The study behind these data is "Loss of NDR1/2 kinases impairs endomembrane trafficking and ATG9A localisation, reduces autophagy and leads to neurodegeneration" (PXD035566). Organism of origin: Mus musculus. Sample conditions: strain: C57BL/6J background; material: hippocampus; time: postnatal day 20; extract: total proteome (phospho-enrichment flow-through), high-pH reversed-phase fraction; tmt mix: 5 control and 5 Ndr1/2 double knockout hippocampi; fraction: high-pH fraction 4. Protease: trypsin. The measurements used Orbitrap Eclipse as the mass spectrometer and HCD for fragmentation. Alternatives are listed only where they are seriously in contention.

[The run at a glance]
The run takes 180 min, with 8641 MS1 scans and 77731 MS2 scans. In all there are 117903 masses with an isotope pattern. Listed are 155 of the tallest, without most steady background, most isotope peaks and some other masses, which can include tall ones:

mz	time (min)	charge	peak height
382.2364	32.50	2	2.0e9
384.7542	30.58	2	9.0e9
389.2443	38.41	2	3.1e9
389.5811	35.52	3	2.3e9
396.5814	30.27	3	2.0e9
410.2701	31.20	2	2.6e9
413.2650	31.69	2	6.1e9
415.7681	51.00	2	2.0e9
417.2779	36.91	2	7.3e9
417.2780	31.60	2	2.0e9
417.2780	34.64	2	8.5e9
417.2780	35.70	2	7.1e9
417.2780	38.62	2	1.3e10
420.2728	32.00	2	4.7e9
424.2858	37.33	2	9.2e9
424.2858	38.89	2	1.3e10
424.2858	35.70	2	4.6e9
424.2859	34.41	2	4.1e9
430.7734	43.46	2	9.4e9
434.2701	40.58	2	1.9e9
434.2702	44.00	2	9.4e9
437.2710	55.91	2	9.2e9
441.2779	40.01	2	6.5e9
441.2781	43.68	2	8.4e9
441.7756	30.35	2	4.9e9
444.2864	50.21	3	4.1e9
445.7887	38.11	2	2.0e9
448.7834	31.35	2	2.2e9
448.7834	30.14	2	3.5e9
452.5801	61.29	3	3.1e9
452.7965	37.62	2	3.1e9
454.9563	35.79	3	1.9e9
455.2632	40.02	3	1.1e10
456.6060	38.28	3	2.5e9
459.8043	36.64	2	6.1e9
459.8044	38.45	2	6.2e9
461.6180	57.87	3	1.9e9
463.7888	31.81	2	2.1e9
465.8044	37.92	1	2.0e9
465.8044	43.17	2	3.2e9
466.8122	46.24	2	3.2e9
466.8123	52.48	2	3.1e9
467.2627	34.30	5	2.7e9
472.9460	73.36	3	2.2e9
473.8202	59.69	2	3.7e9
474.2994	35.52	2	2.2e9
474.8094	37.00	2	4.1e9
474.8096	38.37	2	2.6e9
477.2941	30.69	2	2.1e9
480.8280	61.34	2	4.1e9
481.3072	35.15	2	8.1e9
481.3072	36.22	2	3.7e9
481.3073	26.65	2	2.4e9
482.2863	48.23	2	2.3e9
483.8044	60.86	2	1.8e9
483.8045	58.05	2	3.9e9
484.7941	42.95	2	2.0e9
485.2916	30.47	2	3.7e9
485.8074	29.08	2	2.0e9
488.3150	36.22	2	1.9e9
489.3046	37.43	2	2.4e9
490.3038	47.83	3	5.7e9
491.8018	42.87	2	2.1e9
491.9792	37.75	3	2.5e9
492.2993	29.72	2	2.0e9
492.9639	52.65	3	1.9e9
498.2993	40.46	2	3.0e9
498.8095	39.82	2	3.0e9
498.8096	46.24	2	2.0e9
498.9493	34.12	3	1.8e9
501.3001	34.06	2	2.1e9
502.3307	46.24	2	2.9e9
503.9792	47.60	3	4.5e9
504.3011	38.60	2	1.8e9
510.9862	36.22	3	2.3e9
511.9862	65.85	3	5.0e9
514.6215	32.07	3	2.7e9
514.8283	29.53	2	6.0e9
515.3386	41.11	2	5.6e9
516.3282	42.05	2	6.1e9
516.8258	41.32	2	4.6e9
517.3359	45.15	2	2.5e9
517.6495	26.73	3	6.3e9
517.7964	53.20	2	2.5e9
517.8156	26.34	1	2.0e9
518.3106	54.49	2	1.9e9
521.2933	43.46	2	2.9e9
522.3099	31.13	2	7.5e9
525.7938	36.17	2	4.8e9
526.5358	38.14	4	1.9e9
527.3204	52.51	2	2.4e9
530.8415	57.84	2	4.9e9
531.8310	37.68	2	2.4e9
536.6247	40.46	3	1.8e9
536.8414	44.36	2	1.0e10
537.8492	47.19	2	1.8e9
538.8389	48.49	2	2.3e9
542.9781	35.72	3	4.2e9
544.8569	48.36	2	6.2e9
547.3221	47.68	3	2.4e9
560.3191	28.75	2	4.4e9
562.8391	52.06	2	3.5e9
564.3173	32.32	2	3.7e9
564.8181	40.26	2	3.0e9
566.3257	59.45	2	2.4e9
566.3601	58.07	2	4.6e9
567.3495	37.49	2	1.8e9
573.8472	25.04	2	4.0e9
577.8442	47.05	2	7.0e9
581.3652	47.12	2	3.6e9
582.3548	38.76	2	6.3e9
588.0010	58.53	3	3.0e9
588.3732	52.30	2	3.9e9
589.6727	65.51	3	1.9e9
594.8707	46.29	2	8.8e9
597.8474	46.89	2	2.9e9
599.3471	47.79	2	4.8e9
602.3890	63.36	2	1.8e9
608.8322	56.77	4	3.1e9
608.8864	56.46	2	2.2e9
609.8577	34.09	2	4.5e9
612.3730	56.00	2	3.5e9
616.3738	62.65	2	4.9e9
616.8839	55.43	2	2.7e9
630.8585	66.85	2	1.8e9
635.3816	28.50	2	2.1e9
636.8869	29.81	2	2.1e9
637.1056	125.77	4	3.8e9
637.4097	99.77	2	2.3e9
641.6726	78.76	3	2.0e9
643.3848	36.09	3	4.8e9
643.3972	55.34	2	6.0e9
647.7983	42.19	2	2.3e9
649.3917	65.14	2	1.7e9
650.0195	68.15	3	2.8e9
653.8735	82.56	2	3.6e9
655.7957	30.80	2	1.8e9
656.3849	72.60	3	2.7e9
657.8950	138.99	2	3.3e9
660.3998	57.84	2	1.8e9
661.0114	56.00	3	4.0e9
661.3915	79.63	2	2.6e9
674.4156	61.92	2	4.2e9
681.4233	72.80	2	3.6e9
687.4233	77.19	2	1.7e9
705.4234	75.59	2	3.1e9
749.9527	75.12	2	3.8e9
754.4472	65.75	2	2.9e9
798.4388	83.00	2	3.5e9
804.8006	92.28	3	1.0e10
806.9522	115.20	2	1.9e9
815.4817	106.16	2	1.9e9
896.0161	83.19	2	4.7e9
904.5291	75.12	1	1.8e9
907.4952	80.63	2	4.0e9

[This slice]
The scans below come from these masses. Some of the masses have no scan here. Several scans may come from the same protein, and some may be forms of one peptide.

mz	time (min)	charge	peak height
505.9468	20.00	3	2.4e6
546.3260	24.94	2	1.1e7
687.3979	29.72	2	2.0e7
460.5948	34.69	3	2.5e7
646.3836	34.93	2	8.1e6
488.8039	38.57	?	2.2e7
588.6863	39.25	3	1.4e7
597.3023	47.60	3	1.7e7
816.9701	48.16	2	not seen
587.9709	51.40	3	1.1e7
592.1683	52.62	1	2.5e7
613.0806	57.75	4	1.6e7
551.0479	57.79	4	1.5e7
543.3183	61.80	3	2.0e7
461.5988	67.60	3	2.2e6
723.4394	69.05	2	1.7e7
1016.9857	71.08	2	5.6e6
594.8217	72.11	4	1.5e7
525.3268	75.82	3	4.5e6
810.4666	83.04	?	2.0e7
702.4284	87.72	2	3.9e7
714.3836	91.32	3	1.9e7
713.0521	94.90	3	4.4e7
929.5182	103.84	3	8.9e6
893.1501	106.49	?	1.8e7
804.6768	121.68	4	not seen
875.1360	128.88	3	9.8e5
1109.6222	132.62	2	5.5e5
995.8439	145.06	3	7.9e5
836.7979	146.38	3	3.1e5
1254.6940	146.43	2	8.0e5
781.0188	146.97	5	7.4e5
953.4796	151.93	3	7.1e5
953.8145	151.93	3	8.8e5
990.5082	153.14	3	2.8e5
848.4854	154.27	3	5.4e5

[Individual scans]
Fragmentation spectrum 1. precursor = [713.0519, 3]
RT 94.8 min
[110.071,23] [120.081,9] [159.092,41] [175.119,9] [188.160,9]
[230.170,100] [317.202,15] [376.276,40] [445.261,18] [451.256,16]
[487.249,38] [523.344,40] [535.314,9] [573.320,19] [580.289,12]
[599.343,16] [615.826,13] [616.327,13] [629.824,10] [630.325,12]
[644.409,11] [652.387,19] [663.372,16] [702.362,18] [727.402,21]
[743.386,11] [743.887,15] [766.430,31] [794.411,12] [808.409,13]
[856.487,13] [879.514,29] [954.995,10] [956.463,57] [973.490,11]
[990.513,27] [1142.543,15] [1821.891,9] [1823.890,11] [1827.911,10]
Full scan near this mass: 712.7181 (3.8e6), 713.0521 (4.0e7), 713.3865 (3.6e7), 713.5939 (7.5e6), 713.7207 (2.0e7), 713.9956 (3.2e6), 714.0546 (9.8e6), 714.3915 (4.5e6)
Interpretation: [TMT6plex]-SQQERDWVLNEFK[TMT6plex], 99%
Source protein: Probable ATP-dependent RNA helicase DDX5 (Ddx5, Q61656)
Interpreted peaks: 120.081 (immonium F) | 159.092 (immonium W) | 230.170 (tag ion) | 317.202 (b1+) | 376.276 (y1+) | 445.261 (b2+) | 487.249 (b6++) | 523.344 (y2+) | 573.320 (b3+) | 580.289 (b7++) | 629.824 (b8++) | 630.325 (b8++ M+1) | 652.387 (y3+) | 702.362 (b4+) | 743.386 (b10++) | 743.887 (b10++ M+1) | 766.430 (y4+) | 879.514 (y5+) | 956.463 (b6-NH3+) | 973.490 (b6+) | 1142.543 (b7-NH3+)

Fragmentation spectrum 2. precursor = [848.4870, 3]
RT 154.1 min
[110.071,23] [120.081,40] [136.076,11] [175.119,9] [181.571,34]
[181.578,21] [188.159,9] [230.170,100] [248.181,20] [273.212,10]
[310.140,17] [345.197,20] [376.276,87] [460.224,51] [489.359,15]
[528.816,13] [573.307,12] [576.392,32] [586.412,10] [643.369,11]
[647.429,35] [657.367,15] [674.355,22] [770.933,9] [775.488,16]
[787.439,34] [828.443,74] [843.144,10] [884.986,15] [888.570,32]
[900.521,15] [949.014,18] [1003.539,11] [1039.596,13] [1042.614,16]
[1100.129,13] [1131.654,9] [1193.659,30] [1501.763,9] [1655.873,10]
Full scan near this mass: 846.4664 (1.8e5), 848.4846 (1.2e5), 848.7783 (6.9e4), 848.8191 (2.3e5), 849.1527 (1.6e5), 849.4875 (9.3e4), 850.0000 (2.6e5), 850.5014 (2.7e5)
Interpretation: [TMT6plex]-DDITLLRQEVQDLQASLK[TMT6plex], 99%
Source protein: Early endosome antigen 1 (Eea1, Q8BL66)
Interpreted peaks: 230.170 (tag ion) | 345.197 (b1+) | 376.276 (y1+) | 460.224 (b2+) | 489.359 (y2+) | 528.816 (b7++) | 573.307 (b3+) | 576.392 (y3+) | 647.429 (y4+) | 657.367 (b9++) | 674.355 (b4+) | 770.933 (b11++) | 775.488 (y5+) | 787.439 (b5+) | 828.443 (b12++) | 884.986 (b13++) | 888.570 (y6+) | 900.521 (b6+) | 949.014 (b14++) | 1039.596 (b7-NH3+) | 1042.614 (y16++) | 1100.129 (y17++) | 1131.654 (y8+) | 1655.873 (b12+)

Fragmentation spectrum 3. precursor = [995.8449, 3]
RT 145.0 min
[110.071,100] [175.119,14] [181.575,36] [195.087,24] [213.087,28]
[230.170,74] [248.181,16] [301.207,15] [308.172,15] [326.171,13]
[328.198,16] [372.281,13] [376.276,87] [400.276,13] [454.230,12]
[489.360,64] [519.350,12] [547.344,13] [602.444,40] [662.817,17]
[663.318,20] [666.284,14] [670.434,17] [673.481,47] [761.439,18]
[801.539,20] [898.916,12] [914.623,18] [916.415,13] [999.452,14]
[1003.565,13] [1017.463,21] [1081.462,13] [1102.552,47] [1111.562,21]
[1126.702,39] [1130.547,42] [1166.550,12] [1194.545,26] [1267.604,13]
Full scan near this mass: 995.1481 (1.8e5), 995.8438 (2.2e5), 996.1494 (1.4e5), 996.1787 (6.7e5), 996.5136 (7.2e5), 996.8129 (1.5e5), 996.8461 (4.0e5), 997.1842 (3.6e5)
Interpretation: [Acetyl]-M[Oxidation]DSGRDFLTLHGLQDDPDLQALLK[TMT6plex], 90%
Source protein: 1-phosphatidylinositol 4,5-bisphosphate phosphodiesterase delta-1 (Plcd1, Q8R3B1)
Interpreted peaks: 110.071 (immonium H) | 195.087 (int HG) | 213.087 (int DP) | 230.170 (tag ion) | 308.172 (int LHG) | 326.171 (int PDL) | 376.276 (y1+) | 454.230 (int PDLQ) | 489.360 (y2+) | 602.444 (y3+) | 673.481 (y4+) | 801.539 (y5+) | 914.623 (y6+) | 916.415 (b8-CH4SO+) | 1003.565 (y16++) | 1017.463 (b9-CH4SO+) | 1081.462 (b9+) | 1126.702 (y8+) | 1130.547 (b10-CH4SO+) | 1166.550 (a10+) | 1194.545 (b10+) | 1267.604 (b11-CH4SO+)

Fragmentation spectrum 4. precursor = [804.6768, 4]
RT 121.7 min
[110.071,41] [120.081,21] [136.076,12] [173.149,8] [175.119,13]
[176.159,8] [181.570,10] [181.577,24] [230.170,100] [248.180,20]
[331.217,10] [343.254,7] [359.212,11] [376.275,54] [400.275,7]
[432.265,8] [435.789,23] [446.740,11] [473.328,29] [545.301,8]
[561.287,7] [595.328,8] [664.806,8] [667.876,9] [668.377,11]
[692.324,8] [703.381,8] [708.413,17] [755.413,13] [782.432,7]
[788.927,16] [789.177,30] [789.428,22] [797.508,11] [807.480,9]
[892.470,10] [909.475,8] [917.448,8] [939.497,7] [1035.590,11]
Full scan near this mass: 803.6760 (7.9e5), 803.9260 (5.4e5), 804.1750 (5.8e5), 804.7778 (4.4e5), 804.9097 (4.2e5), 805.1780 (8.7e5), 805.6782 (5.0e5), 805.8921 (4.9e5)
Interpretation: [TMT6plex]-TTYLVLDEADRM[Oxidation]LDMGFEPQIRK[TMT6plex], 80%; or [TMT6plex]-TTYLVLDEADRMLDM[Oxidation]GFEPQIRK[TMT6plex], 5%
These differ only in where the modification sits.
Source protein: Probable ATP-dependent RNA helicase DDX5 (Ddx5, Q61656)
Interpreted peaks, taking the likeliest candidate: 120.081 (immonium F) | 136.076 (immonium Y) | 230.170 (tag ion) | 331.217 (b1+) | 376.275 (y1+) | 432.265 (b2+) | 435.789 (y5++) | 595.328 (b3+) | 667.876 (y9++) | 668.377 (y9++ M+1) | 708.413 (b4+) | 807.480 (b5+) | 1035.590 (b7+)

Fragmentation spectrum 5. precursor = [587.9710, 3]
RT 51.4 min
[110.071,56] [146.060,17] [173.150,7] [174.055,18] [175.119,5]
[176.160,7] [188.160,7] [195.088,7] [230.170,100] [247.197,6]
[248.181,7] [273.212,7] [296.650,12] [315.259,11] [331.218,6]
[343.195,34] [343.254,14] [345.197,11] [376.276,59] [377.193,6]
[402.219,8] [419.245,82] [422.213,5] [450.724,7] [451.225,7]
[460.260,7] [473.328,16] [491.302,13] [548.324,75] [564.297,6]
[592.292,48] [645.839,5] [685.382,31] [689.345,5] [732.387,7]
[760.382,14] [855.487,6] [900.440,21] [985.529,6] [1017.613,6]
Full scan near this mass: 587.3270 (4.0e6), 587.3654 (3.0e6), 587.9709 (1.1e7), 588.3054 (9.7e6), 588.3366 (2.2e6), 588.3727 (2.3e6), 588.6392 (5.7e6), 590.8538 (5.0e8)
Interpretation: [TMT6plex]-DGW[Trp->Kynurenin]PAM[Oxidation]GIHGDK[TMT6plex], 90%
Source protein: Probable ATP-dependent RNA helicase DDX5 (Ddx5, Q61656)
Interpreted peaks: 110.071 (immonium H) | 195.088 (int HG) | 230.170 (tag ion) | 343.195 (y4++) | 345.197 (b1+) | 376.276 (y1+) | 402.219 (b2+) | 419.245 (y6-H2O++) | 491.302 (y2+) | 548.324 (y3+) | 564.297 (a3+) | 592.292 (b3+) | 685.382 (y4+) | 689.345 (b4+) | 732.387 (a5+) | 760.382 (b5+) | 855.487 (y6+) | 900.440 (b7-CH4SO+)

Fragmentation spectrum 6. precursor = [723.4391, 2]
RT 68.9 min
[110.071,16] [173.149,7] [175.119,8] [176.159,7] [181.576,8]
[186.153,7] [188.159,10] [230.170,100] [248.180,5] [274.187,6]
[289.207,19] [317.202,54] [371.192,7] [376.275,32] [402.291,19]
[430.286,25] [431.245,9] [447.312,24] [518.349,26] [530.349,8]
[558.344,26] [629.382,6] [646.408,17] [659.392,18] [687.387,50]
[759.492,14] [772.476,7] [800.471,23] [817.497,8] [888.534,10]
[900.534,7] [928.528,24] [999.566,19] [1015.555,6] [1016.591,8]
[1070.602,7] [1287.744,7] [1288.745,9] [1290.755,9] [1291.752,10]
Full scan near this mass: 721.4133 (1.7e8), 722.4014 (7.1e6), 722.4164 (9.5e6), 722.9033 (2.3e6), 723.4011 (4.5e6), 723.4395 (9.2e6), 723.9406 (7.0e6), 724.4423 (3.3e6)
Interpretation: [TMT6plex]-SIQELQAAK[TMT6plex], 99%
Source protein: Early endosome antigen 1 (Eea1, Q8BL66)
Interpreted peaks: 230.170 (tag ion) | 289.207 (a1+) | 317.202 (b1+) | 371.192 (int IQE) | 376.275 (y1+) | 402.291 (a2+) | 430.286 (b2+) | 447.312 (y2+) | 518.349 (y3+) | 530.349 (a3+) | 558.344 (b3+) | 629.382 (y4-NH3+) | 646.408 (y4+) | 659.392 (a4+) | 687.387 (b4+) | 759.492 (y5+) | 772.476 (a5+) | 800.471 (b5+) | 888.534 (y6+) | 900.534 (a6+) | 928.528 (b6+) | 999.566 (b7+) | 1016.591 (y7+) | 1070.602 (b8+)

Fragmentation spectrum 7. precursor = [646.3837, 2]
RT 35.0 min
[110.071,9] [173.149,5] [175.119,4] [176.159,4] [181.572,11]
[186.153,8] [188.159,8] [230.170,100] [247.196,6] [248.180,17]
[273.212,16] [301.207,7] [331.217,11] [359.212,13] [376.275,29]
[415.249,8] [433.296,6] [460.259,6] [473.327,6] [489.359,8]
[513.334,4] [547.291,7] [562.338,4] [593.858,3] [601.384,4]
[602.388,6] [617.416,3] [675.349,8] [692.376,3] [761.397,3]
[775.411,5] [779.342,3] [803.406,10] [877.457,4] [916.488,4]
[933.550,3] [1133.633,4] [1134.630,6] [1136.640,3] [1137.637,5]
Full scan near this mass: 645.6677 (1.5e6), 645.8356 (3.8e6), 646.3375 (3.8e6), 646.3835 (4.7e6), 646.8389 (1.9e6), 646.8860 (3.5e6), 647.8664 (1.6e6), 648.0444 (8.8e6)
Interpretation: [TMT6plex]-ETSQQLK[TMT6plex], 95%
Source protein: Early endosome antigen 1 (Eea1, Q8BL66) (or a close relative)
Interpreted peaks: 230.170 (tag ion) | 331.217 (a1+) | 359.212 (b1+) | 376.275 (y1+) | 460.259 (b2+) | 489.359 (y2+) | 547.291 (b3+) | 617.416 (y3+) | 675.349 (b4+) | 775.411 (a5+) | 803.406 (b5+) | 916.488 (b6+) | 933.550 (y6+)

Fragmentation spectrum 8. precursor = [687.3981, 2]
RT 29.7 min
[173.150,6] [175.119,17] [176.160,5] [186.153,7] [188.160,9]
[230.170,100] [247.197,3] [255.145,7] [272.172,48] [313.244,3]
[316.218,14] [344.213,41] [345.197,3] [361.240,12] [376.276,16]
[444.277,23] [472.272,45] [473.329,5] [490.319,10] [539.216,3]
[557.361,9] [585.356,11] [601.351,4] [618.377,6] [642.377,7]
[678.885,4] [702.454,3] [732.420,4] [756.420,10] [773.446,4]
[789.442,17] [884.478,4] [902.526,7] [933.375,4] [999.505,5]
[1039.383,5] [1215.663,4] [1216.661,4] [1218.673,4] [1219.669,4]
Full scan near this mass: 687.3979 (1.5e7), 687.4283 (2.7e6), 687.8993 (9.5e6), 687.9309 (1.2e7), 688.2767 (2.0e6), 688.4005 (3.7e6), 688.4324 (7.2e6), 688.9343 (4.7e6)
Interpretation: [TMT6plex]-NQIGNQNK[TMT6plex], 99%
Source protein: Early endosome antigen 1 (Eea1, Q8BL66)
Interpreted peaks: 230.170 (tag ion) | 316.218 (a1+) | 344.213 (b1+) | 376.276 (y1+) | 444.277 (a2+) | 472.272 (b2+) | 490.319 (y2+) | 557.361 (a3+) | 585.356 (b3+) | 601.351 (y3-NH3+) | 618.377 (y3+) | 642.377 (b4+) | 678.885 (p-NH3++) | 732.420 (y4+) | 756.420 (b5+) | 789.442 (y5+) | 884.478 (b6+) | 902.526 (y6+)

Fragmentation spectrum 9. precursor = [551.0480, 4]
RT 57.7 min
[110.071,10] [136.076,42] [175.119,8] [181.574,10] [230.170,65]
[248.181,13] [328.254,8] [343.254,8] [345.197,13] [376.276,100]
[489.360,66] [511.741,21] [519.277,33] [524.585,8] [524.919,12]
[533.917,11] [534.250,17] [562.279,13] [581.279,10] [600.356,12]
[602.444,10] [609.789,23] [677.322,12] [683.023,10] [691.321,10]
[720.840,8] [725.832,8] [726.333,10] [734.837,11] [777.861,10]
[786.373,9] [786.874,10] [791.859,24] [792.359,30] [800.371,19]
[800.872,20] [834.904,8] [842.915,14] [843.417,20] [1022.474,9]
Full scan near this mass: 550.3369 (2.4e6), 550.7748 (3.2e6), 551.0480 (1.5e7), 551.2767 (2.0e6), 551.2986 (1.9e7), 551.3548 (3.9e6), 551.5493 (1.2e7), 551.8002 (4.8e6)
Interpretation: [TMT6plex]-DRENYDRGYSNLLK[TMT6plex], 90%
Source protein: Probable ATP-dependent RNA helicase DDX5 (Ddx5, Q61656)
Interpreted peaks: 136.076 (immonium Y) | 230.170 (tag ion) | 345.197 (b1+) | 376.276 (y1+) | 489.360 (y2+) | 511.741 (b6++) | 533.917 (b11+++) | 534.250 (b11+++ M+1) | 581.279 (b7-NH3++) | 602.444 (y3+) | 609.789 (b8-NH3++) | 691.321 (b9-NH3++) | 734.837 (b10-NH3++) | 791.859 (b11-NH3++) | 792.359 (b11-NH3++ M+1) | 800.371 (b11++) | 800.872 (b11++ M+1) | 1022.474 (b6+)

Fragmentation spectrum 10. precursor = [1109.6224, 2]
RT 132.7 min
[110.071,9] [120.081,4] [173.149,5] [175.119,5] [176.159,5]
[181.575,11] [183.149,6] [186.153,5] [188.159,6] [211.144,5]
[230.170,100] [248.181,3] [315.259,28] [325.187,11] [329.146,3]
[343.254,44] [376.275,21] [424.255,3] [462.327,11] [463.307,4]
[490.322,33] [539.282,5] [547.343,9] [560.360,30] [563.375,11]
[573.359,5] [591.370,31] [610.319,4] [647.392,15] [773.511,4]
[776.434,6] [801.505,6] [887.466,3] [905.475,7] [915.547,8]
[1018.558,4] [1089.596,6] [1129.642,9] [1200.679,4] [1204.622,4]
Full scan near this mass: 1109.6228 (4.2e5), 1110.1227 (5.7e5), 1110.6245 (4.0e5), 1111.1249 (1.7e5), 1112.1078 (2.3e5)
Interpretation: [TMT6plex]-LFTPLNVDAIEESPSK[TMT6plex], 99%
Source protein: Potassium voltage-gated channel subfamily KQT member 3 (Kcnq3, Q8K3F6)
Interpreted peaks: 120.081 (immonium F) | 183.149 (int PL-CO) | 211.144 (int PL) | 230.170 (tag ion) | 315.259 (a1+) | 325.187 (int PLN) | 329.146 (int NVD) | 343.254 (b1+) | 376.275 (y1+) | 424.255 (int PLNV) | 462.327 (a2+) | 463.307 (y2+) | 490.322 (b2+) | 539.282 (int PLNVD) | 560.360 (y3+) | 563.375 (a3+) | 573.359 (b3-H2O+) | 591.370 (b3+) | 610.319 (int PLNVDA) | 647.392 (y4+) | 773.511 (a5+) | 776.434 (y5+) | 801.505 (b5+) | 887.466 (y6-H2O+) | 905.475 (y6+) | 915.547 (b6+) | 1018.558 (y7+) | 1089.596 (y8+) | 1129.642 (b8+) | 1200.679 (b9+) | 1204.622 (y9+)

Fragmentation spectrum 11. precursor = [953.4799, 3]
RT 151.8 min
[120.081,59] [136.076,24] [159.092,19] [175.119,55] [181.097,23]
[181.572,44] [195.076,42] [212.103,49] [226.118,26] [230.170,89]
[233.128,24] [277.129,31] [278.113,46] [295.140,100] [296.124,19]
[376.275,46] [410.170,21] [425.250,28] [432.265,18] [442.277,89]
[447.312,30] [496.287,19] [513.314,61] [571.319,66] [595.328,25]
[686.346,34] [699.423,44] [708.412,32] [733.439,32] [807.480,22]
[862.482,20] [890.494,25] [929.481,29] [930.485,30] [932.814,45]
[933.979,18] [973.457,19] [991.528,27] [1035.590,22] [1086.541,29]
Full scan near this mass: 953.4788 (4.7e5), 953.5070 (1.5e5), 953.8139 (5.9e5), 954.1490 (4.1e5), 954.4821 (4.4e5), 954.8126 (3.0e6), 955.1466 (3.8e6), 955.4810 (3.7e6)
Interpretation: [TMT6plex]-TTYLVLDEADRMLDM[Oxidation]GFEPQIR, 65%; or [TMT6plex]-TTYLVLDEADRM[Oxidation]LDMGFEPQIR, 25%
These differ only in where the modification sits.
Source protein: Probable ATP-dependent RNA helicase DDX5 (Ddx5, Q61656)
Interpreted peaks, taking the likeliest candidate: 120.081 (immonium F) | 136.076 (immonium Y) | 175.119 (y1+) | 230.170 (tag ion) | 432.265 (b2+) | 496.287 (y4-NH3+) | 513.314 (y4+) | 595.328 (b3+) | 708.412 (b4+) | 807.480 (b5+) | 929.481 (y8-CH4SO+) | 930.485 (y8-CH4SO+ M+1) | 1035.590 (b7+)

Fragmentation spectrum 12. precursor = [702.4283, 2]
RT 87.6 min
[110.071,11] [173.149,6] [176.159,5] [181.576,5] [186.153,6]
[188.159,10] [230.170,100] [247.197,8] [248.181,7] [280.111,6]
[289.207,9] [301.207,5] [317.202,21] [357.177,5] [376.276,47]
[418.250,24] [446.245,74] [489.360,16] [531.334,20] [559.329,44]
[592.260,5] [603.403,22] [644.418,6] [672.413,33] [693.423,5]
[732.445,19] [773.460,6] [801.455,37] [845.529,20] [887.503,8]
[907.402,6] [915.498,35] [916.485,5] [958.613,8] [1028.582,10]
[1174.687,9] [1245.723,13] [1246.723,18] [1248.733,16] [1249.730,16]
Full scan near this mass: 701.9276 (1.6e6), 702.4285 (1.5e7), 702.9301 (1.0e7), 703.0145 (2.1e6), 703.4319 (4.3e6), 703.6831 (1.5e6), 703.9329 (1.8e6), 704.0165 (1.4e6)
Interpretation: [TMT6plex]-SEILENIK[TMT6plex], 99%
Source protein: Early endosome antigen 1 (Eea1, Q8BL66)
Interpreted peaks: 230.170 (tag ion) | 289.207 (a1+) | 317.202 (b1+) | 357.177 (int LEN) | 376.276 (y1+) | 418.250 (a2+) | 446.245 (b2+) | 489.360 (y2+) | 531.334 (a3+) | 559.329 (b3+) | 603.403 (y3+) | 644.418 (a4+) | 672.413 (b4+) | 693.423 (p-H2O++) | 732.445 (y4+) | 773.460 (a5+) | 801.455 (b5+) | 845.529 (y5+) | 887.503 (a6+) | 915.498 (b6+) | 958.613 (y6+) | 1028.582 (b7+)

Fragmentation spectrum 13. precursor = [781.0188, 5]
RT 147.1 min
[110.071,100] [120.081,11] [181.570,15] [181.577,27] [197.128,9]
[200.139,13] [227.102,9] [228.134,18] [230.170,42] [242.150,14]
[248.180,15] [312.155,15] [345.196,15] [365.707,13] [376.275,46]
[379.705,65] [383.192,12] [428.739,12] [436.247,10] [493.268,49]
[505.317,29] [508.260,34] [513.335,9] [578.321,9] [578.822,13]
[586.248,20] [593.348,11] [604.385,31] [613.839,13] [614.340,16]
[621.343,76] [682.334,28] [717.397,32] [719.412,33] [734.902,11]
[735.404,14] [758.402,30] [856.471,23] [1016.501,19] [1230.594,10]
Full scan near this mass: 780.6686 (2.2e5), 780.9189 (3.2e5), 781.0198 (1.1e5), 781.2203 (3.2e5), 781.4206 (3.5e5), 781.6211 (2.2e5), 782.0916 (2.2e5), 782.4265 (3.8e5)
Interpretation: [TMT6plex]-DYIHINIGALELSANHNILQIVDVC[Carbamidomethyl]HDVEK[TMT6plex], 99%
Source protein: Probable ATP-dependent RNA helicase DDX5 (Ddx5, Q61656)
Interpreted peaks: 110.071 (immonium H) | 200.139 (int IN-CO) | 228.134 (int IN) | 230.170 (tag ion) | 242.150 (int LQ) | 345.196 (b1+) | 376.275 (y1+) | 379.705 (b4++) | 428.739 (y5++) | 436.247 (b5++) | 493.268 (b6++) | 505.317 (y2+) | 508.260 (b2+) | 578.321 (b8++) | 578.822 (b8++ M+1) | 593.348 (a3+) | 604.385 (y3+) | 613.839 (b9++) | 614.340 (b9++ M+1) | 621.343 (b3+) | 719.412 (y4+) | 734.902 (b11++) | 735.404 (b11++ M+1) | 758.402 (b4+) | 856.471 (y5+) | 1016.501 (y6+) | 1230.594 (y8+)

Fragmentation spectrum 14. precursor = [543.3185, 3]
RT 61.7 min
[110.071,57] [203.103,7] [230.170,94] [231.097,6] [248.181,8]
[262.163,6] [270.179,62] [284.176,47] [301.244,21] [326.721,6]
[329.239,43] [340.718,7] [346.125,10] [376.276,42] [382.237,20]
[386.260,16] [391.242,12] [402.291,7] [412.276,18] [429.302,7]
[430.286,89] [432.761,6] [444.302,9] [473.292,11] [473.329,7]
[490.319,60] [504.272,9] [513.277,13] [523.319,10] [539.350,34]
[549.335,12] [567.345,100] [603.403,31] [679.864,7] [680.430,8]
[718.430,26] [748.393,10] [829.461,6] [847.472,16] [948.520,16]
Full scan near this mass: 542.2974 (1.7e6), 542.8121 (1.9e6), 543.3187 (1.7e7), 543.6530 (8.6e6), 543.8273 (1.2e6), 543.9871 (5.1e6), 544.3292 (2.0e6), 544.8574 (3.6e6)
Interpretation: [TMT6plex]-VTHLTEDLNK[TMT6plex], 99%
Source protein: Early endosome antigen 1 (Eea1, Q8BL66)
Interpreted peaks: 110.071 (immonium H) | 203.103 (int TE-CO) | 230.170 (tag ion) | 231.097 (int TE) | 284.176 (b3++) | 301.244 (a1+) | 329.239 (b1+) | 340.718 (b4++) | 346.125 (int TED) | 376.276 (y1+) | 382.237 (b5-H2O++) | 391.242 (b5++) | 402.291 (a2+) | 412.276 (b2-H2O+) | 430.286 (b2+) | 473.292 (y2-NH3+) | 490.319 (y2+) | 504.272 (b7-H2O++) | 513.277 (b7++) | 539.350 (a3+) | 549.335 (b3-H2O+) | 567.345 (b3+) | 603.403 (y3+) | 680.430 (b4+) | 718.430 (y4+) | 829.461 (y5-H2O+) | 847.472 (y5+) | 948.520 (y6+)

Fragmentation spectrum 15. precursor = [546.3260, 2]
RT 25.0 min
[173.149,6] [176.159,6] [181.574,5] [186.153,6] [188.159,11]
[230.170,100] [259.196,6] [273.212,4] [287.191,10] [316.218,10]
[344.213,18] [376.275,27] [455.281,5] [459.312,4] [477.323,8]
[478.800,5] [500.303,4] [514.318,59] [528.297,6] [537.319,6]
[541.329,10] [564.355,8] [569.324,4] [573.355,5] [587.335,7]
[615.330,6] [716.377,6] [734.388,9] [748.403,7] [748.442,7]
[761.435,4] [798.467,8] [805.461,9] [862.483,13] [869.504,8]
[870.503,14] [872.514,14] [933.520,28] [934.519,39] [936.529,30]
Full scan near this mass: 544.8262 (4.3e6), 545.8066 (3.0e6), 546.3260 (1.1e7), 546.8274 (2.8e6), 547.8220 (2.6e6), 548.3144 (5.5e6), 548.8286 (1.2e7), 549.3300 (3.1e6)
Interpretation: [TMT6plex]-GGPSSTK[TMT6plex], 99%
Source protein: Potassium voltage-gated channel subfamily KQT member 3 (Kcnq3, Q8K3F6)
Interpreted peaks: 230.170 (tag ion) | 259.196 (a1+) | 287.191 (b1+) | 316.218 (a2+) | 344.213 (b2+) | 376.275 (y1+) | 459.312 (y2-H2O+) | 477.323 (y2+) | 500.303 (a4+) | 528.297 (b4+) | 537.319 (p-H2O++) | 564.355 (y3+) | 587.335 (a5+) | 615.330 (b5+) | 716.377 (b6+) | 748.442 (y5+) | 805.461 (y6+)

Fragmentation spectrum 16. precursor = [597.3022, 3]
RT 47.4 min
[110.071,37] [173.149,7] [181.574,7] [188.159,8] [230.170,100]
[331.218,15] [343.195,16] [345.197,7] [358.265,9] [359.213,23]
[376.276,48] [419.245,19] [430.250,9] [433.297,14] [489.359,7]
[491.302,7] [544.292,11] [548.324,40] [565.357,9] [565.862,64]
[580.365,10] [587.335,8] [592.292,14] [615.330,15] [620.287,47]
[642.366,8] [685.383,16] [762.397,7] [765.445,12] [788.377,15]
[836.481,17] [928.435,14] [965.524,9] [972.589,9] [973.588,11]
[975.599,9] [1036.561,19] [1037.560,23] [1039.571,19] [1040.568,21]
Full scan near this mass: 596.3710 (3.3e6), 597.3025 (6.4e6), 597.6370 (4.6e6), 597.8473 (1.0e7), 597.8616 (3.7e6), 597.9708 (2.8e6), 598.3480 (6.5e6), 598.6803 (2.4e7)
Against scan 5, the neutral mass is about 27.99 Da heavier. Shared peaks include scan 5's b1+, y1+, y2+, y3+, y4+ and y4++. Shifted by that mass: that scan's b3+ to 620.287, b5+ to 788.377.
Interpretation: [TMT6plex]-DGW[Dioxidation]PAM[Oxidation]GIHGDK[TMT6plex], 90%
Source protein: Probable ATP-dependent RNA helicase DDX5 (Ddx5, Q61656)
Interpreted peaks: 110.071 (immonium H) | 230.170 (tag ion) | 343.195 (y4++) | 345.197 (b1+) | 358.265 (y1-H2O+) | 376.276 (y1+) | 419.245 (y6-H2O++) | 491.302 (y2+) | 548.324 (y3+) | 592.292 (a3+) | 620.287 (b3+) | 685.383 (y4+) | 788.377 (b5+) | 928.435 (b7-CH4SO+)

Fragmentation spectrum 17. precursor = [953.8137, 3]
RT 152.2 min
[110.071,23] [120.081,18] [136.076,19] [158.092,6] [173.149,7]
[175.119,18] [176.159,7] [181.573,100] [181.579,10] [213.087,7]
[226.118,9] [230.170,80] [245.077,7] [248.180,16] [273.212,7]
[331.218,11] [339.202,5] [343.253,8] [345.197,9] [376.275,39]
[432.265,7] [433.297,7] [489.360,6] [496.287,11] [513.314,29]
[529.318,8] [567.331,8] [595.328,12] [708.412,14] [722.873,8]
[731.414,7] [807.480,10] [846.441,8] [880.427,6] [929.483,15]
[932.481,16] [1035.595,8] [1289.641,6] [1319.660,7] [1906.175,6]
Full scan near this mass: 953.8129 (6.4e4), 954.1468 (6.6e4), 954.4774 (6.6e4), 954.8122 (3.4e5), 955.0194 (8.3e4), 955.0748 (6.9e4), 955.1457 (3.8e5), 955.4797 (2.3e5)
Interpretation: [TMT6plex]-TTYLVLDEADRMLDM[Oxidation]GFEPQIR with an M+1 precursor, 55%; or [TMT6plex]-TTYLVLDEADRM[Oxidation]LDMGFEPQIR with an M+1 precursor, 35%
These differ only in where the modification sits.
Source protein: Probable ATP-dependent RNA helicase DDX5 (Ddx5, Q61656)
Interpreted peaks, taking the likeliest candidate: 120.081 (immonium F) | 136.076 (immonium Y) | 158.092 (y1-NH3+) | 175.119 (y1+) | 230.170 (tag ion) | 331.218 (b1+) | 339.202 (int PQI) | 432.265 (b2+) | 496.287 (y4-NH3+) | 513.314 (y4+) | 567.331 (a3+) | 595.328 (b3+) | 708.412 (b4+) | 807.480 (b5+) | 846.441 (y7+) | 929.483 (y8-CH4SO+) | 1035.595 (b7+)

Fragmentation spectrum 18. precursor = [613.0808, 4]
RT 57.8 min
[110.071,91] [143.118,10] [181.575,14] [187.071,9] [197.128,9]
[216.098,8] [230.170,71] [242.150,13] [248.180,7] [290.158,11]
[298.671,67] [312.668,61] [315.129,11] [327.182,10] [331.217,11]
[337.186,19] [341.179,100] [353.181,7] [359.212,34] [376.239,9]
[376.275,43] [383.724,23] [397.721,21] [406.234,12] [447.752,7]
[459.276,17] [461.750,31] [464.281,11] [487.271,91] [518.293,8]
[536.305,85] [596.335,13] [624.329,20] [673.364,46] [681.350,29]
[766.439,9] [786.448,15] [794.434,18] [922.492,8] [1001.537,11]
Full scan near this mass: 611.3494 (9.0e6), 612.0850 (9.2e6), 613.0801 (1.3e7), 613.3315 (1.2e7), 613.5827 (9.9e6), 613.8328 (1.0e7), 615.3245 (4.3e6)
Interpretation: [TMT6plex]-EQHGLQLQGEVSQLHC[Carbamidomethyl]K[TMT6plex], 99%
Source protein: Early endosome antigen 1 (Eea1, Q8BL66)
Interpreted peaks: 110.071 (immonium H) | 187.071 (int GE) | 216.098 (int SQ) | 230.170 (tag ion) | 242.150 (int LQ) | 312.668 (b3++) | 315.129 (int QGE) | 331.217 (a1+) | 337.186 (y3++) | 341.179 (b4++) | 359.212 (b1+) | 376.275 (y1+) | 397.721 (b5++) | 459.276 (a2+) | 461.750 (b6++) | 487.271 (b2+) | 518.293 (b7++) | 536.305 (y2+) | 596.335 (a3+) | 624.329 (b3+) | 673.364 (y3+) | 681.350 (b4+) | 766.439 (a5+) | 786.448 (y4+) | 794.434 (b5+) | 922.492 (b6+) | 1001.537 (y6+)

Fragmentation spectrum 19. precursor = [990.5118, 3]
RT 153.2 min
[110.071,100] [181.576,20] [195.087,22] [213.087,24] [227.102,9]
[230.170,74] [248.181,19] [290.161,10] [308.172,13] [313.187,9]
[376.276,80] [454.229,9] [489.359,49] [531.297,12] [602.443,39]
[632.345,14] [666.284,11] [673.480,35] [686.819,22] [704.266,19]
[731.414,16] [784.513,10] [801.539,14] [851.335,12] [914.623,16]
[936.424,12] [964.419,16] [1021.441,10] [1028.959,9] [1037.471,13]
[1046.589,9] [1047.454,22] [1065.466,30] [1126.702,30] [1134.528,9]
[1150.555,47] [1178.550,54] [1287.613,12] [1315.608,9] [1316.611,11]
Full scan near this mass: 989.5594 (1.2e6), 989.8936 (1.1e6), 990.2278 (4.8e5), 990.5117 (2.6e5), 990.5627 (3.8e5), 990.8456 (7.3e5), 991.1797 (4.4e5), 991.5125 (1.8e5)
Relative to scan 3, this peptide measures about 16.00 Da lighter. Shared peaks include scan 3's y1+, y2+, y3+, y4+, y5+, y6+ and y8+. Shifted by that mass: scan 3's b9+ to 1065.466, b10+ to 1178.550.
Interpretation: [Acetyl]-MDSGRDFLTLHGLQDDPDLQALLK[TMT6plex], 99%
Source protein: 1-phosphatidylinositol 4,5-bisphosphate phosphodiesterase delta-1 (Plcd1, Q8R3B1)
Interpreted peaks: 110.071 (immonium H) | 195.087 (int HG) | 213.087 (int DP) | 230.170 (tag ion) | 308.172 (int LHG) | 313.187 (int LQA) | 376.276 (y1+) | 454.229 (int PDLQ) | 489.359 (y2+) | 602.443 (y3+) | 673.480 (y4+) | 686.819 (b12++) | 704.266 (b6+) | 784.513 (y5-NH3+) | 801.539 (y5+) | 851.335 (b7+) | 914.623 (y6+) | 936.424 (a8+) | 964.419 (b8+) | 1037.471 (a9+) | 1047.454 (b9-H2O+) | 1065.466 (b9+) | 1126.702 (y8+) | 1150.555 (a10+) | 1178.550 (b10+) | 1287.613 (a11+) | 1315.608 (b11+) | 1316.611 (b11+ M+1)

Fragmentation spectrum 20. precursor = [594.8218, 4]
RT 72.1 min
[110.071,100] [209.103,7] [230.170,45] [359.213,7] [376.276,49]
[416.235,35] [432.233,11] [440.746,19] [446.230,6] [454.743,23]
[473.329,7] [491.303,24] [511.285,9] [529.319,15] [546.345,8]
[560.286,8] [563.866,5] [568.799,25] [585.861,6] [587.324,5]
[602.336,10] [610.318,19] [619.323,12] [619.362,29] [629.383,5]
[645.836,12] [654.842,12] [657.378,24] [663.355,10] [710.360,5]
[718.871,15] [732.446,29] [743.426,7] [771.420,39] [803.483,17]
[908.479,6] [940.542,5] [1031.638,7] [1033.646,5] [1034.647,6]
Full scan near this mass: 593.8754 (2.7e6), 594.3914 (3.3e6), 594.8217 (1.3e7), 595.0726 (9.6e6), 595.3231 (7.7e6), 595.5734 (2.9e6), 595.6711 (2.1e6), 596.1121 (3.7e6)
Interpretation: [TMT6plex]-ADLQNHLDTAQHALQDK[TMT6plex], 99%
Source protein: Early endosome antigen 1 (Eea1, Q8BL66)
Interpreted peaks: 110.071 (immonium H) | 209.103 (int HA) | 230.170 (tag ion) | 376.276 (y1+) | 416.235 (b2+) | 446.230 (b6-NH3++) | 454.743 (b6++) | 491.303 (y2+) | 511.285 (b7++) | 529.319 (b3+) | 560.286 (b8-NH3++) | 568.799 (b8++) | 602.336 (y3-NH3+) | 610.318 (b9-H2O++) | 619.323 (b9++) | 619.362 (y3+) | 629.383 (a4+) | 645.836 (b10-H2O++) | 654.842 (b10++) | 657.378 (b4+) | 710.360 (b11-NH3++) | 718.871 (b11++) | 732.446 (y4+) | 743.426 (a5+) | 771.420 (b5+) | 803.483 (y5+) | 908.479 (b6+) | 940.542 (y6+)

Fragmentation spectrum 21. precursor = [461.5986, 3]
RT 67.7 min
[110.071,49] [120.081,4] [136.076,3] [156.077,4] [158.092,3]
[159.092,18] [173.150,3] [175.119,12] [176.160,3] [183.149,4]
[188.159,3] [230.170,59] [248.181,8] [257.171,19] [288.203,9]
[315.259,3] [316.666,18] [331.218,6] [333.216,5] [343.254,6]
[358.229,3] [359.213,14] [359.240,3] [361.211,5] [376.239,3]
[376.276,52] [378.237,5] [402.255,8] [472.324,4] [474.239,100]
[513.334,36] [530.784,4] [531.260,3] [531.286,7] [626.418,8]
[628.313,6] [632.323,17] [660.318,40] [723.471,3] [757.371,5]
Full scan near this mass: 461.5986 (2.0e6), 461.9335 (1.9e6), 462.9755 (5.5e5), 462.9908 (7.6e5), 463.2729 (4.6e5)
Interpretation: [TMT6plex]-EDWPLHK[TMT6plex], 99%
Source protein: N-lysine methyltransferase SMYD2 (Smyd2, Q8R5A0)
Interpreted peaks: 110.071 (immonium H) | 159.092 (immonium W) | 230.170 (tag ion) | 257.171 (y2++) | 331.218 (a1+) | 359.213 (b1+) | 376.276 (y1+) | 474.239 (b2+) | 513.334 (y2+) | 626.418 (y3+) | 632.323 (a3+) | 660.318 (b3+) | 723.471 (y4+) | 757.371 (b4+)

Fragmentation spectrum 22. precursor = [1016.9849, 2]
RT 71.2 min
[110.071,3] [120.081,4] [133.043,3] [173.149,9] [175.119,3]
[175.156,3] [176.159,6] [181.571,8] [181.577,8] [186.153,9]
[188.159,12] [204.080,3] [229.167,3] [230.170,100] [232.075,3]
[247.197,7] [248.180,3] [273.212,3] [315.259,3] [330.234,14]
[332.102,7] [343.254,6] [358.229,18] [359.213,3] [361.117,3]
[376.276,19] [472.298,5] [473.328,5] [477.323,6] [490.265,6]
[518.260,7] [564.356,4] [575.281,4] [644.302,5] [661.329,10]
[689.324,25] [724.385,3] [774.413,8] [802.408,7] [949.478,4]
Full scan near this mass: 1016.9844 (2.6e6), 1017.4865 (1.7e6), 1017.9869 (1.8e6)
Interpretation: [TMT6plex]-QC[Carbamidomethyl]GNIFC[Carbamidomethyl]AEC[Carbamidomethyl]STK[TMT6plex], 99%
Source protein: Early endosome antigen 1 (Eea1, Q8BL66)
Interpreted peaks: 120.081 (immonium F) | 133.043 (immonium C(cam)) | 230.170 (tag ion) | 330.234 (a1+) | 332.102 (int C[Carbamidomethyl]GN) | 358.229 (b1+) | 361.117 (int C[Carbamidomethyl]AE) | 376.276 (y1+) | 477.323 (y2+) | 490.265 (a2+) | 518.260 (b2+) | 564.356 (y3+) | 575.281 (b3+) | 661.329 (a4+) | 689.324 (b4+) | 724.385 (y4+) | 774.413 (a5+) | 802.408 (b5+) | 949.478 (b6+)

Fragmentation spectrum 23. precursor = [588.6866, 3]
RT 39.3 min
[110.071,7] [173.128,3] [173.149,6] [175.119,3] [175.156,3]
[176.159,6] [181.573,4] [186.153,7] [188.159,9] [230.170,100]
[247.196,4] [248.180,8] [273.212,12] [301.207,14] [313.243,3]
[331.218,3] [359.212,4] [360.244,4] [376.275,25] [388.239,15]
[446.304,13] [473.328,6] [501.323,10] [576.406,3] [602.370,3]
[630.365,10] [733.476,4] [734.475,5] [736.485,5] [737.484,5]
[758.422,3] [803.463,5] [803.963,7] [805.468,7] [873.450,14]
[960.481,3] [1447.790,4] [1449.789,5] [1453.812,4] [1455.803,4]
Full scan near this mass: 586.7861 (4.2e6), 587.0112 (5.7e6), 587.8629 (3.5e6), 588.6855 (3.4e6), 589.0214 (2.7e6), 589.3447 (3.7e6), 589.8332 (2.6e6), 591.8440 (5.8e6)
Interpretation: [TMT6plex]-ASLEQDSAK[TMT6plex]K[TMT6plex], 99%
Source protein: Early endosome antigen 1 (Eea1, Q8BL66)
Interpreted peaks: 230.170 (tag ion) | 273.212 (a1+) | 301.207 (b1+) | 360.244 (a2+) | 376.275 (y1+) | 388.239 (b2+) | 446.304 (y4++) | 473.328 (a3+) | 501.323 (b3+) | 602.370 (a4+) | 630.365 (b4+) | 758.422 (b5+) | 873.450 (b6+) | 960.481 (b7+)

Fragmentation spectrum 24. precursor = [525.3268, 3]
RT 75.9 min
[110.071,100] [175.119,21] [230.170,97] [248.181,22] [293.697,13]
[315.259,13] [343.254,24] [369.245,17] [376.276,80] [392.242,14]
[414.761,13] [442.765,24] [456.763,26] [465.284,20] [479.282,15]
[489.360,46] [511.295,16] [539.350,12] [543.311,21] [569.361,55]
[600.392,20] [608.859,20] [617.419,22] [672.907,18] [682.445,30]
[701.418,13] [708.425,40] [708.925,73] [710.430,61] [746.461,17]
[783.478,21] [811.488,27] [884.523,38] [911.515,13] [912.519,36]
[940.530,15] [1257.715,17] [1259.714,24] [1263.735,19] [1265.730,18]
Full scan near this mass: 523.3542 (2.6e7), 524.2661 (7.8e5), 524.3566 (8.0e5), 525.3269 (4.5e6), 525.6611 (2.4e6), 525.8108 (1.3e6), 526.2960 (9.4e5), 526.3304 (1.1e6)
Interpretation: [TMT6plex]-LSRLEEQLK[TMT6plex], 99%
Source protein: Early endosome antigen 1 (Eea1, Q8BL66)
Interpreted peaks: 230.170 (tag ion) | 293.697 (b3++) | 315.259 (a1+) | 343.254 (b1+) | 376.276 (y1+) | 414.761 (b5++) | 479.282 (b6++) | 489.360 (y2+) | 543.311 (b7++) | 569.361 (b3-NH3+) | 600.392 (y3-NH3+) | 617.419 (y3+) | 682.445 (b4-NH3+) | 746.461 (y4+) | 811.488 (b5-NH3+) | 940.530 (b6-NH3+)

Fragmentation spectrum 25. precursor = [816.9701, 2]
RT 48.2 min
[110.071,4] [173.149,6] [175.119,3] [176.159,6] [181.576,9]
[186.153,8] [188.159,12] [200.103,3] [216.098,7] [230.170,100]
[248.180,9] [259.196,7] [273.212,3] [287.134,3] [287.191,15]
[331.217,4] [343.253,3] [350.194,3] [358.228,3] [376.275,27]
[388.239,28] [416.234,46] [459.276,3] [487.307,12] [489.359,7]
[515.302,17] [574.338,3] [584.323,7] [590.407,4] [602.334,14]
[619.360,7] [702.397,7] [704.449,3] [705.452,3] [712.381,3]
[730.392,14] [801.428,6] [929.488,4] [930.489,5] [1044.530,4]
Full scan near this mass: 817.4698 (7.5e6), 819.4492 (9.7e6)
Interpretation: [TMT6plex]-GEVSQAQNTLK[TMT6plex], 99%
Source protein: Early endosome antigen 1 (Eea1, Q8BL66)
Interpreted peaks: 200.103 (int QA) | 216.098 (int SQ) | 230.170 (tag ion) | 259.196 (a1+) | 287.134 (int SQA) | 287.191 (b1+) | 376.275 (y1+) | 388.239 (a2+) | 416.234 (b2+) | 487.307 (a3+) | 489.359 (y2+) | 515.302 (b3+) | 574.338 (a4+) | 584.323 (b4-H2O+) | 590.407 (y3+) | 602.334 (b4+) | 702.397 (a5+) | 704.449 (y4+) | 712.381 (b5-H2O+) | 730.392 (b5+) | 801.428 (b6+) | 929.488 (b7+)

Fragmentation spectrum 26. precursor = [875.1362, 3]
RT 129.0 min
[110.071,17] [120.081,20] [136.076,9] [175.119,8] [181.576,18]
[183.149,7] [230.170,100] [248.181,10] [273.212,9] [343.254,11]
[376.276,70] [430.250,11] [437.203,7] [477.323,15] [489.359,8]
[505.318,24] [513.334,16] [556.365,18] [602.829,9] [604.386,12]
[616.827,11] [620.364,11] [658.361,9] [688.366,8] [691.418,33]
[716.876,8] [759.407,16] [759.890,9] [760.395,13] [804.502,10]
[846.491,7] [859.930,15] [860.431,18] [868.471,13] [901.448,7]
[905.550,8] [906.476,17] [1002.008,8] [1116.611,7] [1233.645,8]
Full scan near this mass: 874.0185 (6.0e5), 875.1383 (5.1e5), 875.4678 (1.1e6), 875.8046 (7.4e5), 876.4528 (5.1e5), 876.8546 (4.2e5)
Interpretation: [TMT6plex]-AEIDRAFAEAAGSAETLSVEK[TMT6plex], 99%
Source protein: 1-phosphatidylinositol 4,5-bisphosphate phosphodiesterase delta-1 (Plcd1, Q8R3B1)
Interpreted peaks: 120.081 (immonium F) | 230.170 (tag ion) | 273.212 (a1+) | 376.276 (y1+) | 430.250 (b2+) | 505.318 (y2+) | 604.386 (y3+) | 616.827 (b9++) | 658.361 (b4+) | 691.418 (y4+) | 759.890 (b13++) | 760.395 (b13++ M+1) | 804.502 (y5+) | 859.930 (b15++) | 860.431 (b15++ M+1) | 868.471 (b6-NH3+) | 901.448 (b16-H2O++) | 905.550 (y6+) | 1002.008 (b18-NH3++)

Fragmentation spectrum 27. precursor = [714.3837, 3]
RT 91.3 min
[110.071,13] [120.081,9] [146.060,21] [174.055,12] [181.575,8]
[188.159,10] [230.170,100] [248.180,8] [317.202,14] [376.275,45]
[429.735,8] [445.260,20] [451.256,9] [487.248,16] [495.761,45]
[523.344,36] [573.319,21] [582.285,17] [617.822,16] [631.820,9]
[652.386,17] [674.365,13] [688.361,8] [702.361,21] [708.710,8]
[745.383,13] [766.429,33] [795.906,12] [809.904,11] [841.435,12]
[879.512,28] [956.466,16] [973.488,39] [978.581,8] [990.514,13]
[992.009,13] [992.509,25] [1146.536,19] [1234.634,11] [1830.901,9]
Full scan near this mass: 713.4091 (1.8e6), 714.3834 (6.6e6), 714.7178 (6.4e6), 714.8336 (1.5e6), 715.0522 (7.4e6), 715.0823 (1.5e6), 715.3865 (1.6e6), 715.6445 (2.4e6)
Compared with scan 1, the neutral mass is about 4.00 Da heavier. Shared peaks include scan 1's b4+, b6+, b6++, y1+, y2+, y3+, y4+ and y5+. Shifted by that mass, divided by the ion's charge: that scan's b7++ to 582.285, b8++ to 631.820, b10++ to 745.383.
Interpretation: [TMT6plex]-SQQERDW[Trp->Kynurenin]VLNEFK[TMT6plex], 90%
Source protein: Probable ATP-dependent RNA helicase DDX5 (Ddx5, Q61656)
Interpreted peaks: 120.081 (immonium F) | 230.170 (tag ion) | 317.202 (b1+) | 376.275 (y1+) | 429.735 (b5++) | 445.260 (b2+) | 487.248 (b6++) | 523.344 (y2+) | 573.319 (b3+) | 582.285 (b7++) | 631.820 (b8++) | 652.386 (y3+) | 674.365 (a4+) | 688.361 (b9++) | 702.361 (b4+) | 708.710 (p-NH3+++) | 745.383 (b10++) | 766.429 (y4+) | 809.904 (b11++) | 841.435 (b5-NH3+) | 879.512 (y5+) | 956.466 (b6-NH3+) | 973.488 (b6+) | 978.581 (y6+) | 1146.536 (b7-NH3+)

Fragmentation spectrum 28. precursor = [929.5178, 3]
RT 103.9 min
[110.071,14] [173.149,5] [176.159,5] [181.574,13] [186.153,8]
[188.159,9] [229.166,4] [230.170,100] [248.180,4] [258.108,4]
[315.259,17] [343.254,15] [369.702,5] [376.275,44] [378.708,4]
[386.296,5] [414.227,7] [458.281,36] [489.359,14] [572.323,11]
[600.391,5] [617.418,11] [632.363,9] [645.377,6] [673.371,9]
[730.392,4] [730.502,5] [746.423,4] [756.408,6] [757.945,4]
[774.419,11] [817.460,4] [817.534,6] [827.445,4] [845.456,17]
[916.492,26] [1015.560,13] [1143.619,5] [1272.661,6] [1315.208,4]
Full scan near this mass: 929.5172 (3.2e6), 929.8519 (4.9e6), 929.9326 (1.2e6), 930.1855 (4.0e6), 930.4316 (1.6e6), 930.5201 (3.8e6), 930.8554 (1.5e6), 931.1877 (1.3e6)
Interpretation: [TMT6plex]-LDNTTAAVQELGRENQSLQIK[TMT6plex], 99%
Source protein: Early endosome antigen 1 (Eea1, Q8BL66)
Interpreted peaks: 230.170 (tag ion) | 258.108 (int QE) | 315.259 (a1+) | 343.254 (b1+) | 376.275 (y1+) | 458.281 (b2+) | 489.359 (y2+) | 572.323 (b3+) | 600.391 (y3-NH3+) | 617.418 (y3+) | 645.377 (a4+) | 673.371 (b4+) | 730.502 (y4+) | 746.423 (a5+) | 756.408 (b5-H2O+) | 757.945 (y11++) | 774.419 (b5+) | 817.460 (a6+) | 817.534 (y5+) | 827.445 (b6-H2O+) | 845.456 (b6+) | 916.492 (b7+) | 1015.560 (b8+) | 1143.619 (b9+) | 1272.661 (b10+)

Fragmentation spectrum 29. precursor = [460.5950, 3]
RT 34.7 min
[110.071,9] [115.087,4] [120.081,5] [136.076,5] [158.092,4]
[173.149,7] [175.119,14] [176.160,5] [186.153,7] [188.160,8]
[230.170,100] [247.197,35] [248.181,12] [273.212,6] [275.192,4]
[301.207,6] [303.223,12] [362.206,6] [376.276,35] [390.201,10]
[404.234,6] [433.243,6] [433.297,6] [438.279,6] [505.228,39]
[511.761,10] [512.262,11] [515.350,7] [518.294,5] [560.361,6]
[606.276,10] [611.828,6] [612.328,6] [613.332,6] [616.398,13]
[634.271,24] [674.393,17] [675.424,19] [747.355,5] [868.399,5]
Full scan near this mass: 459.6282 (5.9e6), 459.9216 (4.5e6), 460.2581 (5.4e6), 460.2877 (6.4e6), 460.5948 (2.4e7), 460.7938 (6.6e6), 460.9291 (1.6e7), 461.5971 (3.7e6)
Interpretation: [TMT6plex]-C[Carbamidomethyl]DELTRK[TMT6plex], 98%
Source protein: Probable ATP-dependent RNA helicase DDX5 (Ddx5, Q61656)
Interpreted peaks: 230.170 (tag ion) | 362.206 (a1+) | 376.276 (y1+) | 390.201 (b1+) | 438.279 (y5++) | 505.228 (b2+) | 515.350 (y2-NH3+) | 606.276 (a3+) | 616.398 (y3-NH3+) | 634.271 (b3+) | 747.355 (b4+)

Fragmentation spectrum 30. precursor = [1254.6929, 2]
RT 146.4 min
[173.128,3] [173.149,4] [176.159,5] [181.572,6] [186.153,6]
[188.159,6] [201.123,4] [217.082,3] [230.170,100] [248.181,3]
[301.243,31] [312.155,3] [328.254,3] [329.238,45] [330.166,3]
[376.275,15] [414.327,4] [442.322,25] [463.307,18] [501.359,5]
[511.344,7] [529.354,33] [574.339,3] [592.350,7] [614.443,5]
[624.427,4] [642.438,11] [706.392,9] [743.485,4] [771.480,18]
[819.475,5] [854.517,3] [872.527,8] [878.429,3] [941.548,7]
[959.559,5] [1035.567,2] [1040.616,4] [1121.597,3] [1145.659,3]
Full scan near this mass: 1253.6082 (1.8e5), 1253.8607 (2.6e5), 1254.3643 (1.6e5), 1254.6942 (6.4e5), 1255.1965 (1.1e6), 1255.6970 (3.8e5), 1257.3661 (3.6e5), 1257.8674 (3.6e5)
Interpretation: [TMT6plex]-VLSLETSVSELSSQLNESK[TMT6plex], 99%
Source protein: Early endosome antigen 1 (Eea1, Q8BL66)
Interpreted peaks: 173.128 (int LS-CO) | 201.123 (int LS) | 217.082 (int SE) | 230.170 (tag ion) | 301.243 (a1+) | 312.155 (int SLE-H2O) | 329.238 (b1+) | 330.166 (int SLE) | 376.275 (y1+) | 414.327 (a2+) | 442.322 (b2+) | 463.307 (y2+) | 501.359 (a3+) | 511.344 (b3-H2O+) | 529.354 (b3+) | 574.339 (y3-H2O+) | 592.350 (y3+) | 614.443 (a4+) | 624.427 (b4-H2O+) | 642.438 (b4+) | 706.392 (y4+) | 743.485 (a5+) | 771.480 (b5+) | 819.475 (y5+) | 854.517 (b6-H2O+) | 872.527 (b6+) | 941.548 (b7-H2O+) | 959.559 (b7+) | 1040.616 (b8-H2O+) | 1121.597 (y8+) | 1145.659 (b9+)

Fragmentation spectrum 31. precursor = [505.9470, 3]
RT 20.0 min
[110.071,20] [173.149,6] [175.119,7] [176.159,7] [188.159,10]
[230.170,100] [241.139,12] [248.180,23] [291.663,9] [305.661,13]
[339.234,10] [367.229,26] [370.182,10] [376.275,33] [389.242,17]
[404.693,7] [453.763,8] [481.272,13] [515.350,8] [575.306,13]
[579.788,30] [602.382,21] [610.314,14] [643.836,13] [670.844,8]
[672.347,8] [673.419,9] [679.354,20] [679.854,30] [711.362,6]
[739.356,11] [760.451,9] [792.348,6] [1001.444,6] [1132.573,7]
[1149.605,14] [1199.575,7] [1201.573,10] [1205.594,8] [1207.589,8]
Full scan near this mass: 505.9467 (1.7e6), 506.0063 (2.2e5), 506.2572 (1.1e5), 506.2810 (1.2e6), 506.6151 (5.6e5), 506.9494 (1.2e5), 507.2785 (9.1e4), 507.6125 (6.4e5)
Interpretation: [TMT6plex]-HNEESASRK[TMT6plex], 99%
Source protein: Early endosome antigen 1 (Eea1, Q8BL66)
Interpreted peaks: 110.071 (immonium H) | 230.170 (tag ion) | 241.139 (b2++) | 305.661 (b3++) | 339.234 (a1+) | 367.229 (b1+) | 370.182 (b4++) | 376.275 (y1+) | 389.242 (y5++) | 404.693 (b5-H2O++) | 453.763 (y6++) | 481.272 (b2+) | 515.350 (y2-NH3+) | 575.306 (y8++) | 602.382 (y3-NH3+) | 610.314 (b3+) | 673.419 (y4-NH3+) | 711.362 (a4+) | 739.356 (b4+) | 760.451 (y5-NH3+) | 1132.573 (y8-NH3+) | 1149.605 (y8+)

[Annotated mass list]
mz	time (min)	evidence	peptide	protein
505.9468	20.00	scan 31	[TMT6plex]-HNEESASRK[TMT6plex]	Eea1
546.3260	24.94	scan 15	[TMT6plex]-GGPSSTK[TMT6plex]	Kcnq3
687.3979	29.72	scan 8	[TMT6plex]-NQIGNQNK[TMT6plex]	Eea1
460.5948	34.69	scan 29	[TMT6plex]-C[Carbamidomethyl]DELTRK[TMT6plex]	Ddx5
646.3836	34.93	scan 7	[TMT6plex]-ETSQQLK[TMT6plex]	Eea1 (or a close relative)
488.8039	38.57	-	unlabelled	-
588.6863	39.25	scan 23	[TMT6plex]-ASLEQDSAK[TMT6plex]K[TMT6plex]	Eea1
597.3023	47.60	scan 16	[TMT6plex]-DGW[Dioxidation]PAM[Oxidation]GIHGDK[TMT6plex]	Ddx5
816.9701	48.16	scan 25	[TMT6plex]-GEVSQAQNTLK[TMT6plex]	Eea1
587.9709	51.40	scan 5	[TMT6plex]-DGW[Trp->Kynurenin]PAM[Oxidation]GIHGDK[TMT6plex]	Ddx5
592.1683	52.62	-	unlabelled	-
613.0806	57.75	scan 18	[TMT6plex]-EQHGLQLQGEVSQLHC[Carbamidomethyl]K[TMT6plex]	Eea1
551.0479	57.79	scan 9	[TMT6plex]-DRENYDRGYSNLLK[TMT6plex]	Ddx5
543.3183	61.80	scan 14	[TMT6plex]-VTHLTEDLNK[TMT6plex]	Eea1
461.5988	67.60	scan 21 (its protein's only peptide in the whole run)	[TMT6plex]-EDWPLHK[TMT6plex]	Smyd2 (rests on one peptide)
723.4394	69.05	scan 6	[TMT6plex]-SIQELQAAK[TMT6plex]	Eea1
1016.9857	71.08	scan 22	[TMT6plex]-QC[Carbamidomethyl]GNIFC[Carbamidomethyl]AEC[Carbamidomethyl]STK[TMT6plex]	Eea1
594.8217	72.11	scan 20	[TMT6plex]-ADLQNHLDTAQHALQDK[TMT6plex]	Eea1
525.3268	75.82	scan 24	[TMT6plex]-LSRLEEQLK[TMT6plex]	Eea1
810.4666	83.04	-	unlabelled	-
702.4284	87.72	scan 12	[TMT6plex]-SEILENIK[TMT6plex]	Eea1
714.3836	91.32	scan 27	[TMT6plex]-SQQERDW[Trp->Kynurenin]VLNEFK[TMT6plex]	Ddx5
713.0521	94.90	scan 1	[TMT6plex]-SQQERDWVLNEFK[TMT6plex]	Ddx5
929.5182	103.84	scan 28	[TMT6plex]-LDNTTAAVQELGRENQSLQIK[TMT6plex]	Eea1
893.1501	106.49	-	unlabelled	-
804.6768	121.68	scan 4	[TMT6plex]-TTYLVLDEADRM[Oxidation]LDMGFEPQIRK[TMT6plex] (site uncertain)	Ddx5
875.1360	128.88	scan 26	[TMT6plex]-AEIDRAFAEAAGSAETLSVEK[TMT6plex]	Plcd1
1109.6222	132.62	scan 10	[TMT6plex]-LFTPLNVDAIEESPSK[TMT6plex]	Kcnq3
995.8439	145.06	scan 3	[Acetyl]-M[Oxidation]DSGRDFLTLHGLQDDPDLQALLK[TMT6plex]	Plcd1
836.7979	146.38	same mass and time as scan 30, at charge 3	[TMT6plex]-VLSLETSVSELSSQLNESK[TMT6plex]	Eea1
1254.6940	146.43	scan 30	[TMT6plex]-VLSLETSVSELSSQLNESK[TMT6plex]	Eea1
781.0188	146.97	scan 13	[TMT6plex]-DYIHINIGALELSANHNILQIVDVC[Carbamidomethyl]HDVEK[TMT6plex]	Ddx5
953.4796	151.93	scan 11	[TMT6plex]-TTYLVLDEADRMLDM[Oxidation]GFEPQIR (site uncertain)	Ddx5
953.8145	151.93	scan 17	[TMT6plex]-TTYLVLDEADRMLDM[Oxidation]GFEPQIR with an M+1 precursor (site uncertain)	Ddx5
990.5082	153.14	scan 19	[Acetyl]-MDSGRDFLTLHGLQDDPDLQALLK[TMT6plex]	Plcd1
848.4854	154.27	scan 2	[TMT6plex]-DDITLLRQEVQDLQASLK[TMT6plex]	Eea1

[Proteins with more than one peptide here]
- Scans 1, 4, 5, 9, 11, 13, 16, 17, 27 and 29: 7 peptides of Probable ATP-dependent RNA helicase DDX5 (Ddx5, Q61656). These scans cover residues 242-264, 296-325, 354-360, 364-388 and 510-523 of its 614 residues.
- Scans 2, 6, 7, 8, 12, 14, 18, 20, 22, 23, 24, 25, 28, 30 and 31: 15 peptides of Early endosome antigen 1 (Eea1, Q8BL66). These scans cover residues 83-100, 193-202, 325-333, 406-422, 462-470, 616-634, 663-679, 792-799, 924-930, 938-948, 1068-1094, 1320-1340 and 1376-1388 of its 1411 residues. 1 of the peptides could also come from a close relative.
- Scans 3, 19 and 26: 2 peptides of 1-phosphatidylinositol 4,5-bisphosphate phosphodiesterase delta-1 (Plcd1, Q8R3B1). These scans cover residues 1-24 and 212-232 of its 756 residues.
- Scans 10 and 15: 2 peptides of Potassium voltage-gated channel subfamily KQT member 3 (Kcnq3, Q8K3F6). These scans cover residues 445-460 and 724-730 of its 873 residues.